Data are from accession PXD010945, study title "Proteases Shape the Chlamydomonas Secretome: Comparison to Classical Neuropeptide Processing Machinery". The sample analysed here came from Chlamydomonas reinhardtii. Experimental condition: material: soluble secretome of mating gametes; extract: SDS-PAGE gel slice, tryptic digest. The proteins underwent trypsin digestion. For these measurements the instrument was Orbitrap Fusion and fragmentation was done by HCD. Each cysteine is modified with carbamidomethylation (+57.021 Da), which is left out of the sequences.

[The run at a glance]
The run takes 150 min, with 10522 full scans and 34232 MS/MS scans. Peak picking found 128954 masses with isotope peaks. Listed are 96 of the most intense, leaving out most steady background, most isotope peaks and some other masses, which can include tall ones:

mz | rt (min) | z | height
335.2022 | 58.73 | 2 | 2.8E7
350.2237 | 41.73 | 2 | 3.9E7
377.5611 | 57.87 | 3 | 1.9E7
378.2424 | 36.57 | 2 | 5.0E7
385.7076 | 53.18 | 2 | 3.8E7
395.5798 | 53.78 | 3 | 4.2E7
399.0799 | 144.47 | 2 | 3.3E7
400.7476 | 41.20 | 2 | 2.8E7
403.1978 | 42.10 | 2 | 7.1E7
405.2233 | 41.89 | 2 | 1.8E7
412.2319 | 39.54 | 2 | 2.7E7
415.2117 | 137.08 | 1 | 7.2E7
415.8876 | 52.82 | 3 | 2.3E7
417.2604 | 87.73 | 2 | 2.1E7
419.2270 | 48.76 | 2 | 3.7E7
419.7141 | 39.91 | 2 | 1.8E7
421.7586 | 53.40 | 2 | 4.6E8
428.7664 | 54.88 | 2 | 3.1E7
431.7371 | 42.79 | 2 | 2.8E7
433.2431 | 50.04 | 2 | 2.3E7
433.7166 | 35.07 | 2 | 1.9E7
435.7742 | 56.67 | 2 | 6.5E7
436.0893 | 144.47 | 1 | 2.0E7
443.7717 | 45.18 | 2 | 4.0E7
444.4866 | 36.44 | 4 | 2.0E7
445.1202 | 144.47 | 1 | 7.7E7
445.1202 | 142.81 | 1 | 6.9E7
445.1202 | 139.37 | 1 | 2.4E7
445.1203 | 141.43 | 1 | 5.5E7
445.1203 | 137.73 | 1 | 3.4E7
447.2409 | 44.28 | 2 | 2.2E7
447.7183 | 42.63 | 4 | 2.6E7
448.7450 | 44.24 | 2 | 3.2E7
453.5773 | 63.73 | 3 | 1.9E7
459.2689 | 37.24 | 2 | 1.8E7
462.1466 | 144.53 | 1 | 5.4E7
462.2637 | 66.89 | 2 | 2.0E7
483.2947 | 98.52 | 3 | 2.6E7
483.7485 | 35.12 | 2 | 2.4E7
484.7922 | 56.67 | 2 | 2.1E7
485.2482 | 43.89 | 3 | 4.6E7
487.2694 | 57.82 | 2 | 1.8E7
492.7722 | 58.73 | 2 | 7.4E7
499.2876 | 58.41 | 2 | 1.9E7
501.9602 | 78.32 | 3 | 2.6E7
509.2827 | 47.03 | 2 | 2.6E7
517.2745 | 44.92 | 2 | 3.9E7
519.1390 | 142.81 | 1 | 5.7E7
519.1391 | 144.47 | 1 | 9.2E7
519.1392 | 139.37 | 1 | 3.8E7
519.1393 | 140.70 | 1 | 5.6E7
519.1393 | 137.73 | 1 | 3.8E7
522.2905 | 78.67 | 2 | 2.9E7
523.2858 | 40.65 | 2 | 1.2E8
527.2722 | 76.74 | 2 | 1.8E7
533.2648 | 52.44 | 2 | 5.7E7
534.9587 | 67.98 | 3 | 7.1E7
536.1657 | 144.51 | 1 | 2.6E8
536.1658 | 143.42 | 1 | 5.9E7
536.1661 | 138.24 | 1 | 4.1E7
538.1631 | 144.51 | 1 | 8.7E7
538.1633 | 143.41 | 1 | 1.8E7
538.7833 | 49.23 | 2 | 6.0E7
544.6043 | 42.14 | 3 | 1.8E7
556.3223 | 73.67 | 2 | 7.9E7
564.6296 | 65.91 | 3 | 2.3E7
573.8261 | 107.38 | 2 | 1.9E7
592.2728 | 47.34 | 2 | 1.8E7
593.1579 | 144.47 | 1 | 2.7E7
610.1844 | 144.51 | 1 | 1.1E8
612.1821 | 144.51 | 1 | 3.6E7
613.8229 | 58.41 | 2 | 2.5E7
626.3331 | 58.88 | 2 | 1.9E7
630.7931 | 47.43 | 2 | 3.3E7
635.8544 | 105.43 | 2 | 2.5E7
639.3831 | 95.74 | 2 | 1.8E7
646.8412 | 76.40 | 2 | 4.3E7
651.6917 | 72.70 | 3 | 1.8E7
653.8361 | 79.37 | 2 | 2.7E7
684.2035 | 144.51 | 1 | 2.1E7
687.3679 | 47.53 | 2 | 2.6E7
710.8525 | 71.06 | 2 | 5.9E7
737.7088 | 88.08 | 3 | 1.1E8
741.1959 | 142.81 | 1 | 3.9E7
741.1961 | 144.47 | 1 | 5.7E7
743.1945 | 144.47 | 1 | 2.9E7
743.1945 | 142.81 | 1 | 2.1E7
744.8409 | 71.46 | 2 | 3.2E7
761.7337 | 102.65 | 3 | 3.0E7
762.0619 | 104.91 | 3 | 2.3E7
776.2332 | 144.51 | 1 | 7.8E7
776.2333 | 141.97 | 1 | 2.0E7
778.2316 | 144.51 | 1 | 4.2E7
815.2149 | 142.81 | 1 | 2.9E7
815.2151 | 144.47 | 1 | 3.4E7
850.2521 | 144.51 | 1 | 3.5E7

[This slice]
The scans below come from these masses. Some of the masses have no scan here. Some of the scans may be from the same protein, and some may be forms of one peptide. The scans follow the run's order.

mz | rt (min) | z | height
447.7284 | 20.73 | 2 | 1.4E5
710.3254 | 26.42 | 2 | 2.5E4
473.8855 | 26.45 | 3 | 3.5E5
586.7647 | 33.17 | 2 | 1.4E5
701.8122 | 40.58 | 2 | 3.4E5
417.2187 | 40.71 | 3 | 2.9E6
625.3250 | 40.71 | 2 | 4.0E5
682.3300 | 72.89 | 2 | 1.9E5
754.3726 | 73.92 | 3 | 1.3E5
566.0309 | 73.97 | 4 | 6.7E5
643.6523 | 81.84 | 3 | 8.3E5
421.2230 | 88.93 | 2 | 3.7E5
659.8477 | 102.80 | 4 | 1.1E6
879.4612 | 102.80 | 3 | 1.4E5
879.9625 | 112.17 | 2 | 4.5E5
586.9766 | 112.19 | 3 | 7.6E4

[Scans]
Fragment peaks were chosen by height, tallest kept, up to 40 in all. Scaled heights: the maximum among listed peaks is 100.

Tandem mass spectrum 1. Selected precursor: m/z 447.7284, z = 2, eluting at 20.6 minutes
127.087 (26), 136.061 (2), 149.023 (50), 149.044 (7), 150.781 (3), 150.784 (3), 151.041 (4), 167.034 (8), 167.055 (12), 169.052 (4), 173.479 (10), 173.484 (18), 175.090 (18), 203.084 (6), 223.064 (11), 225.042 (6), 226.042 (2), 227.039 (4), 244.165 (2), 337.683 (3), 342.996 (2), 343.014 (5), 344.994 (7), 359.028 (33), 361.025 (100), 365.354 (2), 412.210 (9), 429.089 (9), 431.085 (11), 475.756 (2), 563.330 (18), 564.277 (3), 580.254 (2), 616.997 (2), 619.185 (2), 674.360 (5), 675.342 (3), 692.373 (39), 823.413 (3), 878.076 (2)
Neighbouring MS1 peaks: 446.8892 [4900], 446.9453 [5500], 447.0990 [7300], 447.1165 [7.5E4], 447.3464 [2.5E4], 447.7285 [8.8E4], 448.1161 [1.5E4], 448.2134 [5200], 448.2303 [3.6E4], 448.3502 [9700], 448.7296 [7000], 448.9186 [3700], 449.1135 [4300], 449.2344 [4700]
Marked peaks: y2 +PK at 244.165, y4 +YR at 563.330, y5 +E at 692.373, y6 +M at 823.413, y6++ at 412.210, b2 +AM at 203.084, y5-H2O at 674.360, y5-NH3 at 675.342, y5-H2O++ at 337.683, a2 at 175.090, int(MEYR) at 580.254
Suggested sequence: AMEYRPK
Match confidence: almost certain, 99%
From: Serine hydroxymethyltransferase (CHLRE_06g293950v5, A0A2K3DQH9)

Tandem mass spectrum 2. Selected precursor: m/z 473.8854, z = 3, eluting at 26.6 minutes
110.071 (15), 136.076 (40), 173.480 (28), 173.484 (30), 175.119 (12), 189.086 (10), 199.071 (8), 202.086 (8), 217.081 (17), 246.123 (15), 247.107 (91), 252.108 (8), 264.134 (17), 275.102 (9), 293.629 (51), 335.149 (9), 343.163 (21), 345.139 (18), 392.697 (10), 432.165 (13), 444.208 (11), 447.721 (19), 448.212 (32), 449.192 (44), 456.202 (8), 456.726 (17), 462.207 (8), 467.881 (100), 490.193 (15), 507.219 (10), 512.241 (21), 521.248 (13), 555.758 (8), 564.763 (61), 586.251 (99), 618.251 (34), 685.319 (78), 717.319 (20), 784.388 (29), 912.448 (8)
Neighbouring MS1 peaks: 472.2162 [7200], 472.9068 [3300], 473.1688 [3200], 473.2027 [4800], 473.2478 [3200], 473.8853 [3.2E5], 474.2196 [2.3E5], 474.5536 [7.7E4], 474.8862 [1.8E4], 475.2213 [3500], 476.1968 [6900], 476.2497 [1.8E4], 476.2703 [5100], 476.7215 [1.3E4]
Marked peaks: y1 +R at 175.119, y2 +C at 335.149, y3 +N at 449.192, y4 +H at 586.251, y4++ at 293.629, y5 +V at 685.319, y5++ at 343.163, y6 +V at 784.388, y6++ at 392.697, y7 +Q at 912.448, y7++ at 456.726, y8++ +E at 521.248, y9++ +S at 564.763, y3-NH3 at 432.165, y7-NH3++ at 448.212, y8-H2O++ at 512.241, y9-H2O++ at 555.758, b2-NH3 at 275.102, b4-H2O at 490.193, b5-H2O at 618.251, b6-H2O at 717.319, a2 at 264.134, p-H2O+++ at 467.881, int(SE-CO) at 189.086, int(SE-H2O) at 199.071, int(SE) at 217.081, int(HN) at 252.108, int(SEQ) at 345.139, int(SEQV) at 444.208, immonium H at 110.071, immonium Y at 136.076
Suggested sequence: QYSEQVVHNCR
Match confidence: almost certain, 99%
From: Serine hydroxymethyltransferase (CHLRE_06g293950v5, A0A2K3DQH9)

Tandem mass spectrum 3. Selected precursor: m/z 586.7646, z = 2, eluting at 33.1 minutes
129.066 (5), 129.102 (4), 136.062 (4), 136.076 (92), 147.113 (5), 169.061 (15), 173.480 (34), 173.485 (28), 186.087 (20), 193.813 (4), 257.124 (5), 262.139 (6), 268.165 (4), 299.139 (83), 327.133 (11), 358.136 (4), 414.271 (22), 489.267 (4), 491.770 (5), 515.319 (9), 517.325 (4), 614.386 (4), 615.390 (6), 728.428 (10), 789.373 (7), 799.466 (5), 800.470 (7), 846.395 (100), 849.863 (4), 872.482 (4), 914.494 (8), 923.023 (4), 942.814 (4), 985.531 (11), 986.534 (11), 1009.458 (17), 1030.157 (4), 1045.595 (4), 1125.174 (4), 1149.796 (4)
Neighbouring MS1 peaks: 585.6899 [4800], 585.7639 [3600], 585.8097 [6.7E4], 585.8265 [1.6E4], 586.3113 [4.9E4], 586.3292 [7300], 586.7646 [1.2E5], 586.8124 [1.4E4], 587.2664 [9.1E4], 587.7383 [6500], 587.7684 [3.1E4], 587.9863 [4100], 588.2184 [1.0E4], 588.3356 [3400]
Marked peaks: y1 +K at 147.113, y2 +D at 262.139, y4 +NI at 489.267, y7 +GNE at 789.373, y8 +G at 846.395, y9 +Y at 1009.458, b2 +YY at 327.133, y1-H2O at 129.102, a2 at 299.139, int(NEN) at 358.136, immonium Y at 136.076
Suggested sequence: YYGGNENIDK
Match confidence: almost certain, 99%
From: Serine hydroxymethyltransferase (CHLRE_06g293950v5, A0A2K3DQH9)
Likely interfering peptide: GQADANVTPAVK, charge 2, m/z 585.81; its peaks: b2 at 186.087, b3 at 257.124, y4 at 414.271, y5 at 515.319, y6 at 614.386, y7 at 728.428, y8 at 799.466, y9 at 914.494, y10 at 985.531

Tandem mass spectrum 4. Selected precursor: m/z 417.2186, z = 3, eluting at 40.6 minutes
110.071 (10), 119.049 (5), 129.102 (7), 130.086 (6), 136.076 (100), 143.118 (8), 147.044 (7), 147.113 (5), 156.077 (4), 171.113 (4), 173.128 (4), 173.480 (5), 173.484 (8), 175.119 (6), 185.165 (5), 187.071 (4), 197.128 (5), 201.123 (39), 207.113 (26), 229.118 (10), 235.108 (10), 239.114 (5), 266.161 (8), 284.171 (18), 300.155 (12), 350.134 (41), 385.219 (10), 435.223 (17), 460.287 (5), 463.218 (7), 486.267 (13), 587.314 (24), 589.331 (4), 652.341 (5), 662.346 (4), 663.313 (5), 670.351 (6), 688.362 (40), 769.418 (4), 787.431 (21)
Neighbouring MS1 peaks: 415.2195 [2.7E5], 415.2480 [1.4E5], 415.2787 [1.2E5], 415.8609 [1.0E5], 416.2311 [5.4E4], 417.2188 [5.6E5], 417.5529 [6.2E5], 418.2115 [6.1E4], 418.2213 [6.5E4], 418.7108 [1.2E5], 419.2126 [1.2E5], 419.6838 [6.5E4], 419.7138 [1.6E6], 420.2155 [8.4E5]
Marked peaks: y1 +K at 147.113, y2 +H at 284.171, y3 +T at 385.219, y4 +T at 486.267, y5 +T at 587.314, y6 +T at 688.362, y7 +V at 787.431, b2 +YA at 235.108, b3 +D at 350.134, b4 +I at 463.218, y1-H2O at 129.102, y1-NH3 at 130.086, y2-H2O at 266.161, y6-H2O at 670.351, y7-H2O at 769.418, a2 at 207.113, a4 at 435.223, int(VT-CO) at 173.128, int(AD) at 187.071, int(VT) at 201.123, int(DI) at 229.118, int(TH) at 239.114, int(ADI) at 300.155, immonium H at 110.071, immonium Y at 136.076
Suggested sequence: YADIVTTTTHK
Match confidence: almost certain, 99%
From: Serine hydroxymethyltransferase (CHLRE_06g293950v5, A0A2K3DQH9)

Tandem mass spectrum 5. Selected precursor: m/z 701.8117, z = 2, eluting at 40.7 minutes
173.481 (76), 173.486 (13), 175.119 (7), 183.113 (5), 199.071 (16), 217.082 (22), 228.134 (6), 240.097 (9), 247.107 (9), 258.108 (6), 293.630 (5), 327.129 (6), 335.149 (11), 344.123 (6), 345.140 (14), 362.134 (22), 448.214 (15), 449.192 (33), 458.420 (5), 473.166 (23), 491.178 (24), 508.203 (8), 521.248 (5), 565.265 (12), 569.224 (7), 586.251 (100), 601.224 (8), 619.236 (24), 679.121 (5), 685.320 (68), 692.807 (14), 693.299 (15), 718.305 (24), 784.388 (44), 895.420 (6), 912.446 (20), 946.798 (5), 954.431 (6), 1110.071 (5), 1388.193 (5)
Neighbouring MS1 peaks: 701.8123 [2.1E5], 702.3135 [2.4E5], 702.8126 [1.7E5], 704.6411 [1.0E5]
Against scan 2, the neutral mass is about 17.03 Da lighter. The peaks in common include that scan's y1, y2, y3, y4, y5, y6, y7 and y8++.
Marked peaks: y1 +R at 175.119, y2 +C at 335.149, y3 +N at 449.192, y4 +H at 586.251, y5 +V at 685.320, y6 +V at 784.388, y7 +Q at 912.446, y8++ +E at 521.248, b3 +(pyro)-QYS at 362.134, b4 +E at 491.178, b5 +Q at 619.236, b6 +V at 718.305, b8 +VH at 954.431, y4-NH3 at 569.224, y7-NH3 at 895.420, y7-NH3++ at 448.214, b3-H2O at 344.123, b4-H2O at 473.166, b5-H2O at 601.224, a2 at 247.107, p-H2O++ at 692.807, p-NH3++ at 693.299, int(SE-H2O) at 199.071, int(SE) at 217.082, int(QV) at 228.134, int(EQ-H2O) at 240.097, int(EQ) at 258.108, int(SEQ-H2O) at 327.129, int(SEQ) at 345.140, int(YSEQ) at 508.203
Suggested sequence: (pyro)-QYSEQVVHNCR
Match confidence: almost certain, 99%
From: Serine hydroxymethyltransferase (CHLRE_06g293950v5, A0A2K3DQH9)

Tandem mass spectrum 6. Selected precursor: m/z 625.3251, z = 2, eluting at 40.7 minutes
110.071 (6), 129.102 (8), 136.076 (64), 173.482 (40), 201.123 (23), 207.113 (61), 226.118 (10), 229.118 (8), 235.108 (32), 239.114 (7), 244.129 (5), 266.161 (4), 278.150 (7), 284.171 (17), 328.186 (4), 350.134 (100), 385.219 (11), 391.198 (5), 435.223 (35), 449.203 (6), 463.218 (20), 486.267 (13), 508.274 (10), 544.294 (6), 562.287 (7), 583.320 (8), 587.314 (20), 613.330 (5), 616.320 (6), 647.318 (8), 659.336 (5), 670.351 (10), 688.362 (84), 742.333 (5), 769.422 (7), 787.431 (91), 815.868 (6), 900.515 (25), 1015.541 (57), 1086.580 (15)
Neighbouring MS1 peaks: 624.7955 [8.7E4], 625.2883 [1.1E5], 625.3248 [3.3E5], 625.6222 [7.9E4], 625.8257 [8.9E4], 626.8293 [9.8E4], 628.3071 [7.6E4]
Same neutral mass as scan 4, in a different charge state and at about the same time. Recurring here: scan 4's b3, b4, y2, y3, y4, y5, y6 and y7.
Marked peaks: y2 +HK at 284.171, y3 +T at 385.219, y4 +T at 486.267, y5 +T at 587.314, y6 +T at 688.362, y7 +V at 787.431, y8 +I at 900.515, y9 +D at 1015.541, y9++ at 508.274, y10 +A at 1086.580, b2 +YA at 235.108, b3 +D at 350.134, b4 +I at 463.218, b5 +V at 562.287, y1-H2O at 129.102, y2-H2O at 266.161, y6-H2O at 670.351, y7-H2O at 769.422, a2 at 207.113, a4 at 435.223, p-H2O++ at 616.320, int(VT) at 201.123, int(DI) at 229.118, int(TH) at 239.114, int(DIV) at 328.186, immonium H at 110.071, immonium Y at 136.076
Suggested sequence: YADIVTTTTHK
Match confidence: almost certain, 99%
From: Serine hydroxymethyltransferase (CHLRE_06g293950v5, A0A2K3DQH9)

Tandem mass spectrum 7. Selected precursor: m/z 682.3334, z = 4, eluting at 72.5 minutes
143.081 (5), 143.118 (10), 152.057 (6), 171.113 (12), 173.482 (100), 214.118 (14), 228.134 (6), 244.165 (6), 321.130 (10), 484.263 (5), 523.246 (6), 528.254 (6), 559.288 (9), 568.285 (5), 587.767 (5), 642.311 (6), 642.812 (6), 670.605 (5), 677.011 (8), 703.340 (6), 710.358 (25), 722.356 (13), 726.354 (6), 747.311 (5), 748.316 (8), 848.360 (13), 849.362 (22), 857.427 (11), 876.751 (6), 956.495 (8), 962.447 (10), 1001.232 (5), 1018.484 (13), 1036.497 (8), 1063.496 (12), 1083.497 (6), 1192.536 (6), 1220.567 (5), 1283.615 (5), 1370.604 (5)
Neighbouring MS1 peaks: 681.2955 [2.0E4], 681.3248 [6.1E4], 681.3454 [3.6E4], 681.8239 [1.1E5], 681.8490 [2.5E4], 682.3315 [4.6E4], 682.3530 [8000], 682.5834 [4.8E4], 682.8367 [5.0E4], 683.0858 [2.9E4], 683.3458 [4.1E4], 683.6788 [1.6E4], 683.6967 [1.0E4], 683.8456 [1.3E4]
Marked peaks: y4 at 484.263, y6 +PE at 710.358, y7 +F at 857.427, y8 +V at 956.495, y13++ at 722.356, b11 at 1083.497, b13 +VT at 1283.615, b13++ at 642.311, b15++ +PA at 726.354, b13++ isotope at 642.812
Suggested sequence: VGQQNGHASGFVTPAM(ox)TAVFPEAHTR
Match confidence: highly likely, 90%
From: Serine hydroxymethyltransferase (CHLRE_06g293950v5, A0A2K3DQH9)
Likely interfering peptide: AAAMSDLGSPEWK, charge 2, m/z 681.82; its peaks: b2 at 143.081, b3 at 214.118, y4 at 559.288, y6 at 703.340, y9 at 1018.484, y11 at 1220.567

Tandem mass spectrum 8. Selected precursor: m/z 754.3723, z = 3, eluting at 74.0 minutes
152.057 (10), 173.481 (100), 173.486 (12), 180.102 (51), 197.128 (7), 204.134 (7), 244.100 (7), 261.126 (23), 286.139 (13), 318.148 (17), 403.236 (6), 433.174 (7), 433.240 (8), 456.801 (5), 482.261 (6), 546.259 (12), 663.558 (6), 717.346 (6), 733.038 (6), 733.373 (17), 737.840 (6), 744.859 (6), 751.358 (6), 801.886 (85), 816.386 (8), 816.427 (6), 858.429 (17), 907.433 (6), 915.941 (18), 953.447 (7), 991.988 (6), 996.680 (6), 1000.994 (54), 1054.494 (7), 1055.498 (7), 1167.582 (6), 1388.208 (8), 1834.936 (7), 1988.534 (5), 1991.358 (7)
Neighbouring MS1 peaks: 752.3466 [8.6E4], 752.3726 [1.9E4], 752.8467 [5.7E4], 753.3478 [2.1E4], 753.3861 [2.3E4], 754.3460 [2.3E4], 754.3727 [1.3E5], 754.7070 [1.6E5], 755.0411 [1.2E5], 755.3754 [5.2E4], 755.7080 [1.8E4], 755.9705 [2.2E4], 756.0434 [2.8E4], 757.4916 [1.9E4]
Marked peaks: y2 +GK at 204.134, y4 +TQ at 433.240, y7 +GYY at 816.386, y8 +H at 953.447, y9 +T at 1054.494, y10 +L at 1167.582, y15++ at 801.886, y16++ +L at 858.429, y17++ +D at 915.941, y19++ +GL at 1000.994, b2 +IM(ox) at 261.126, b3 +G at 318.148, b5 +LD at 546.259, y17-NH3++ at 907.433, y19-H2O++ at 991.988, b2-CH4SO at 197.128, b5-CH4SO at 482.261, p-CH4SO+++ at 733.038, int(GLD) at 286.139, int(M(ox)GLD) at 433.174, y9 isotope at 1055.498
Suggested sequence: IM(ox)GLDLPSGGHLTHGYYTQGK
Match confidence: almost certain, 99%
From: Serine hydroxymethyltransferase (CHLRE_06g293950v5, A0A2K3DQH9)

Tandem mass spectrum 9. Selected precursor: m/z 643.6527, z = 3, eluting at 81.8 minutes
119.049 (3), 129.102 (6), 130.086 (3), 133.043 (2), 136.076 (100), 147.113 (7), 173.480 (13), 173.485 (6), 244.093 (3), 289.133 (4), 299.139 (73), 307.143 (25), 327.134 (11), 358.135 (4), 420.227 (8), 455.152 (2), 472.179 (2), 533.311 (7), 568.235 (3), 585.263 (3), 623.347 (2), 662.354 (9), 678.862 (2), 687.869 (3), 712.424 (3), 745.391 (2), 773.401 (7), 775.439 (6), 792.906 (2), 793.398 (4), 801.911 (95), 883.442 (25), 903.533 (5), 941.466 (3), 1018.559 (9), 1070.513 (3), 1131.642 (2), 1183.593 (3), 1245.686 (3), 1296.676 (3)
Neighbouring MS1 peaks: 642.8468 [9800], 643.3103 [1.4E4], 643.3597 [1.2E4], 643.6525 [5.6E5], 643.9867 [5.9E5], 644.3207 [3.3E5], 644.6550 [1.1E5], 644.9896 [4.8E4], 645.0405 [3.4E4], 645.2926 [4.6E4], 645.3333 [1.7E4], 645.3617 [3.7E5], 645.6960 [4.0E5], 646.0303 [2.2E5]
Compared with scan 3, this peptide measures about 756.42 Da heavier. Shared peaks include that scan's b2 and y1. Moved by the same mass: that scan's y2 to 1018.559 (y8 here), y4 to 1245.686 (y10 here).
Marked peaks: y1 +K at 147.113, y2 +C at 307.143, y3 +L at 420.227, y4 +L at 533.311, y5 +E at 662.354, y6 +I at 775.439, y7 +K at 903.533, y8 +D at 1018.559, y9 +I at 1131.642, y10 +N at 1245.686, y10++ at 623.347, y11++ +E at 687.869, y13++ +GN at 773.401, y14++ +G at 801.911, y15++ +Y at 883.442, b2 +YY at 327.134, y1-H2O at 129.102, y1-NH3 at 130.086, y2-H2O at 289.133, y11-H2O++ at 678.862, y14-H2O++ at 792.906, y14-NH3++ at 793.398, a2 at 299.139, int(NE) at 244.093, int(NEN) at 358.135, immonium C(cam) at 133.043, immonium Y at 136.076
Suggested sequence: YYGGNENIDKIELLCK
Match confidence: almost certain, 99%
From: Serine hydroxymethyltransferase (CHLRE_06g293950v5, A0A2K3DQH9)

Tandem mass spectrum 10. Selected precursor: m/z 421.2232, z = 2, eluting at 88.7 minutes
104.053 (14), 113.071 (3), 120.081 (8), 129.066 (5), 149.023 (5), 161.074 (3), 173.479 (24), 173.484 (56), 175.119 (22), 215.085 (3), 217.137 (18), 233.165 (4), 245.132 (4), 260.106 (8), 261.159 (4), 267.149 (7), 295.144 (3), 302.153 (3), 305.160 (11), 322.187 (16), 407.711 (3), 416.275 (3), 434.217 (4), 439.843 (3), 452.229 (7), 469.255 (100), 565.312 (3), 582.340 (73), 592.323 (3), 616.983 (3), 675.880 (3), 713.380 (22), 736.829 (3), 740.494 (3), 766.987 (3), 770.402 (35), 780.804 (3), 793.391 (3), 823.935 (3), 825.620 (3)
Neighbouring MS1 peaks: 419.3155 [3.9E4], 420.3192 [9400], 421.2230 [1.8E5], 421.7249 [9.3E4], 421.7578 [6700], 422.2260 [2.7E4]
Marked peaks: y1 +R at 175.119, y2 +F at 322.187, y3 +F at 469.255, y4 +I at 582.340, y5 +M at 713.380, y6 +G at 770.402, b2 +AG at 129.066, b3 +M at 260.106, y2-NH3 at 305.160, y3-NH3 at 452.229, y4-NH3 at 565.312, int(MI-CO) at 217.137, int(IF-CO) at 233.165, int(MI) at 245.132, int(IF) at 261.159, int(FF-CO) at 267.149, int(FF) at 295.144, int(GMI) at 302.153, immonium M at 104.053, immonium F at 120.081
Suggested sequence: AGMIFFR
Match confidence: almost certain, 99%
From: Serine hydroxymethyltransferase (CHLRE_06g293950v5, A0A2K3DQH9)

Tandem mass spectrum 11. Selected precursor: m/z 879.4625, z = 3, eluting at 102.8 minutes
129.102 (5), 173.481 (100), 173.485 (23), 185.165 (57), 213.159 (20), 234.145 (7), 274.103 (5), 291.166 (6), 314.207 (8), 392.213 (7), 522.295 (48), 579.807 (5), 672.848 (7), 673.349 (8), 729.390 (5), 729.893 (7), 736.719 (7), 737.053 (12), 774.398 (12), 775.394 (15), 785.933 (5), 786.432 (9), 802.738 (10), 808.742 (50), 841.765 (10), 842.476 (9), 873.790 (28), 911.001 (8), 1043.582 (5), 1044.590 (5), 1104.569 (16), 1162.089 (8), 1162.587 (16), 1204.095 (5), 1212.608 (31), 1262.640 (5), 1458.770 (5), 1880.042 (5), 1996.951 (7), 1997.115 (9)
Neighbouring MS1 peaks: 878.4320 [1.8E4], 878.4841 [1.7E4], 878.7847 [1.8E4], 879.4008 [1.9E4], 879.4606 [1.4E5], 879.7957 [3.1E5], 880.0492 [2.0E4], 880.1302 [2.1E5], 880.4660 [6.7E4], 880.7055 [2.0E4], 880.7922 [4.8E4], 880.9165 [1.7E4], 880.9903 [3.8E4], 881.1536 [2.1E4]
Marked peaks: y2 +SK at 234.145, y3 +G at 291.166, y4 +T at 392.213, y8 at 774.398, y10 +LR at 1043.582, y10++ at 522.295, y11++ +D at 579.807, y12++ +W at 672.848, y13++ +L at 729.390, y14++ +I at 785.933, y15++ +L at 842.476, y16++ +H at 911.001, y20++ at 1104.569, y21++ +D at 1162.089, y22++ +T at 1212.608, y22+++ at 808.742, y23+++ +V at 841.765, b2 +LV at 213.159, b3 +T at 314.207, y1-H2O at 129.102, y22-NH3++ at 1204.095, a2 at 185.165, p-NH3+++ at 873.790, int(TDG) at 274.103, y12++ isotope at 673.349, y13++ isotope at 729.893, y14++ isotope at 786.432, y10 isotope at 1044.590, y21++ isotope at 1162.587
Suggested sequence: LVTDGTDNHLILWDLRPEGVTGSK
Match confidence: almost certain, 99%
From: Serine hydroxymethyltransferase (CHLRE_06g293950v5, A0A2K3DQH9)

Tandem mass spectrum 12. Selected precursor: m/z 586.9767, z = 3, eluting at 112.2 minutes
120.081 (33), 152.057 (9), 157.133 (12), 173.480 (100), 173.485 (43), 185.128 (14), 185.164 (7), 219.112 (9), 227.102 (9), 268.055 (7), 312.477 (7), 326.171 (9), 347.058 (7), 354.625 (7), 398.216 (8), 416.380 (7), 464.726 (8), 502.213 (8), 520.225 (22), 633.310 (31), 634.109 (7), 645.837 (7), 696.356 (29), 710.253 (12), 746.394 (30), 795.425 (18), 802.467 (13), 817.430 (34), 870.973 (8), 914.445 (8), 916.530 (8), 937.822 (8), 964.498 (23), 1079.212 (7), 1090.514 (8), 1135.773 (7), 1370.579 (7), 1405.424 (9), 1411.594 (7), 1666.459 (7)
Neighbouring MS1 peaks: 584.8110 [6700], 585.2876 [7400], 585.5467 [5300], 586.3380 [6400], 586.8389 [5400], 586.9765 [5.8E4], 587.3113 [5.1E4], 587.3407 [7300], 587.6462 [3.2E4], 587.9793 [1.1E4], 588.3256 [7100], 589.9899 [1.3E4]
Marked peaks: y4 at 520.225, y5 +I at 633.310, y6 +L at 746.394, y7 +A at 817.430, y8 +F at 964.498, b2 +LA at 185.128, b7 at 696.356, b8 +V at 795.425, y4-H2O at 502.213, a2 at 157.133, int(FA) at 219.112, int(PE) at 227.102, int(PEV) at 326.171, immonium F at 120.081
Suggested sequence: LAVADPEVFALIEDEK
Match confidence: highly likely, 90%
From: Serine hydroxymethyltransferase (CHLRE_06g293950v5, A0A2K3DQH9)

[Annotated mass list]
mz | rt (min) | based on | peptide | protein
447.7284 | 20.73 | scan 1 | AMEYRPK | Serine hydroxymethyltransferase (A0A2K3DQH9)
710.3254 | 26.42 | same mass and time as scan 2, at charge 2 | QYSEQVVHNCR | Serine hydroxymethyltransferase (A0A2K3DQH9)
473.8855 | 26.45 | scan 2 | QYSEQVVHNCR | Serine hydroxymethyltransferase (A0A2K3DQH9)
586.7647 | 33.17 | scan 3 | YYGGNENIDK | Serine hydroxymethyltransferase (A0A2K3DQH9)
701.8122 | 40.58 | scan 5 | (pyro)-QYSEQVVHNCR | Serine hydroxymethyltransferase (A0A2K3DQH9)
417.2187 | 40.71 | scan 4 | YADIVTTTTHK | Serine hydroxymethyltransferase (A0A2K3DQH9)
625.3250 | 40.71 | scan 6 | YADIVTTTTHK | Serine hydroxymethyltransferase (A0A2K3DQH9)
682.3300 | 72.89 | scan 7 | VGQQNGHASGFVTPAM(ox)TAVFPEAHTR | Serine hydroxymethyltransferase (A0A2K3DQH9)
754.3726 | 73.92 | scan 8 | IM(ox)GLDLPSGGHLTHGYYTQGK | Serine hydroxymethyltransferase (A0A2K3DQH9)
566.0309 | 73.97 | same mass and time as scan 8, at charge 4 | IM(ox)GLDLPSGGHLTHGYYTQGK | Serine hydroxymethyltransferase (A0A2K3DQH9)
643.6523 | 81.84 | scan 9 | YYGGNENIDKIELLCK | Serine hydroxymethyltransferase (A0A2K3DQH9)
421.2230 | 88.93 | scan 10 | AGMIFFR | Serine hydroxymethyltransferase (A0A2K3DQH9)
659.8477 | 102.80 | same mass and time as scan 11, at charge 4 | LVTDGTDNHLILWDLRPEGVTGSK | Serine hydroxymethyltransferase (A0A2K3DQH9)
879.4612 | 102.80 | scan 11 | LVTDGTDNHLILWDLRPEGVTGSK | Serine hydroxymethyltransferase (A0A2K3DQH9)
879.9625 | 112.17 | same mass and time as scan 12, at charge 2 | LAVADPEVFALIEDEK | Serine hydroxymethyltransferase (A0A2K3DQH9)
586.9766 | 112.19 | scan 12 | LAVADPEVFALIEDEK | Serine hydroxymethyltransferase (A0A2K3DQH9)

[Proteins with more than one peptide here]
- Scans 1, 2, 3, 4, 5, 6, 7, 8, 9, 10, 11 and 12: 10 peptides of Serine hydroxymethyltransferase (CHLRE_06g293950v5, A0A2K3DQH9). These scans cover residues 2-43, 84-99, 140-160, 192-198, 249-259, 266-272, 331-341 and 354-377 of its 488 residues.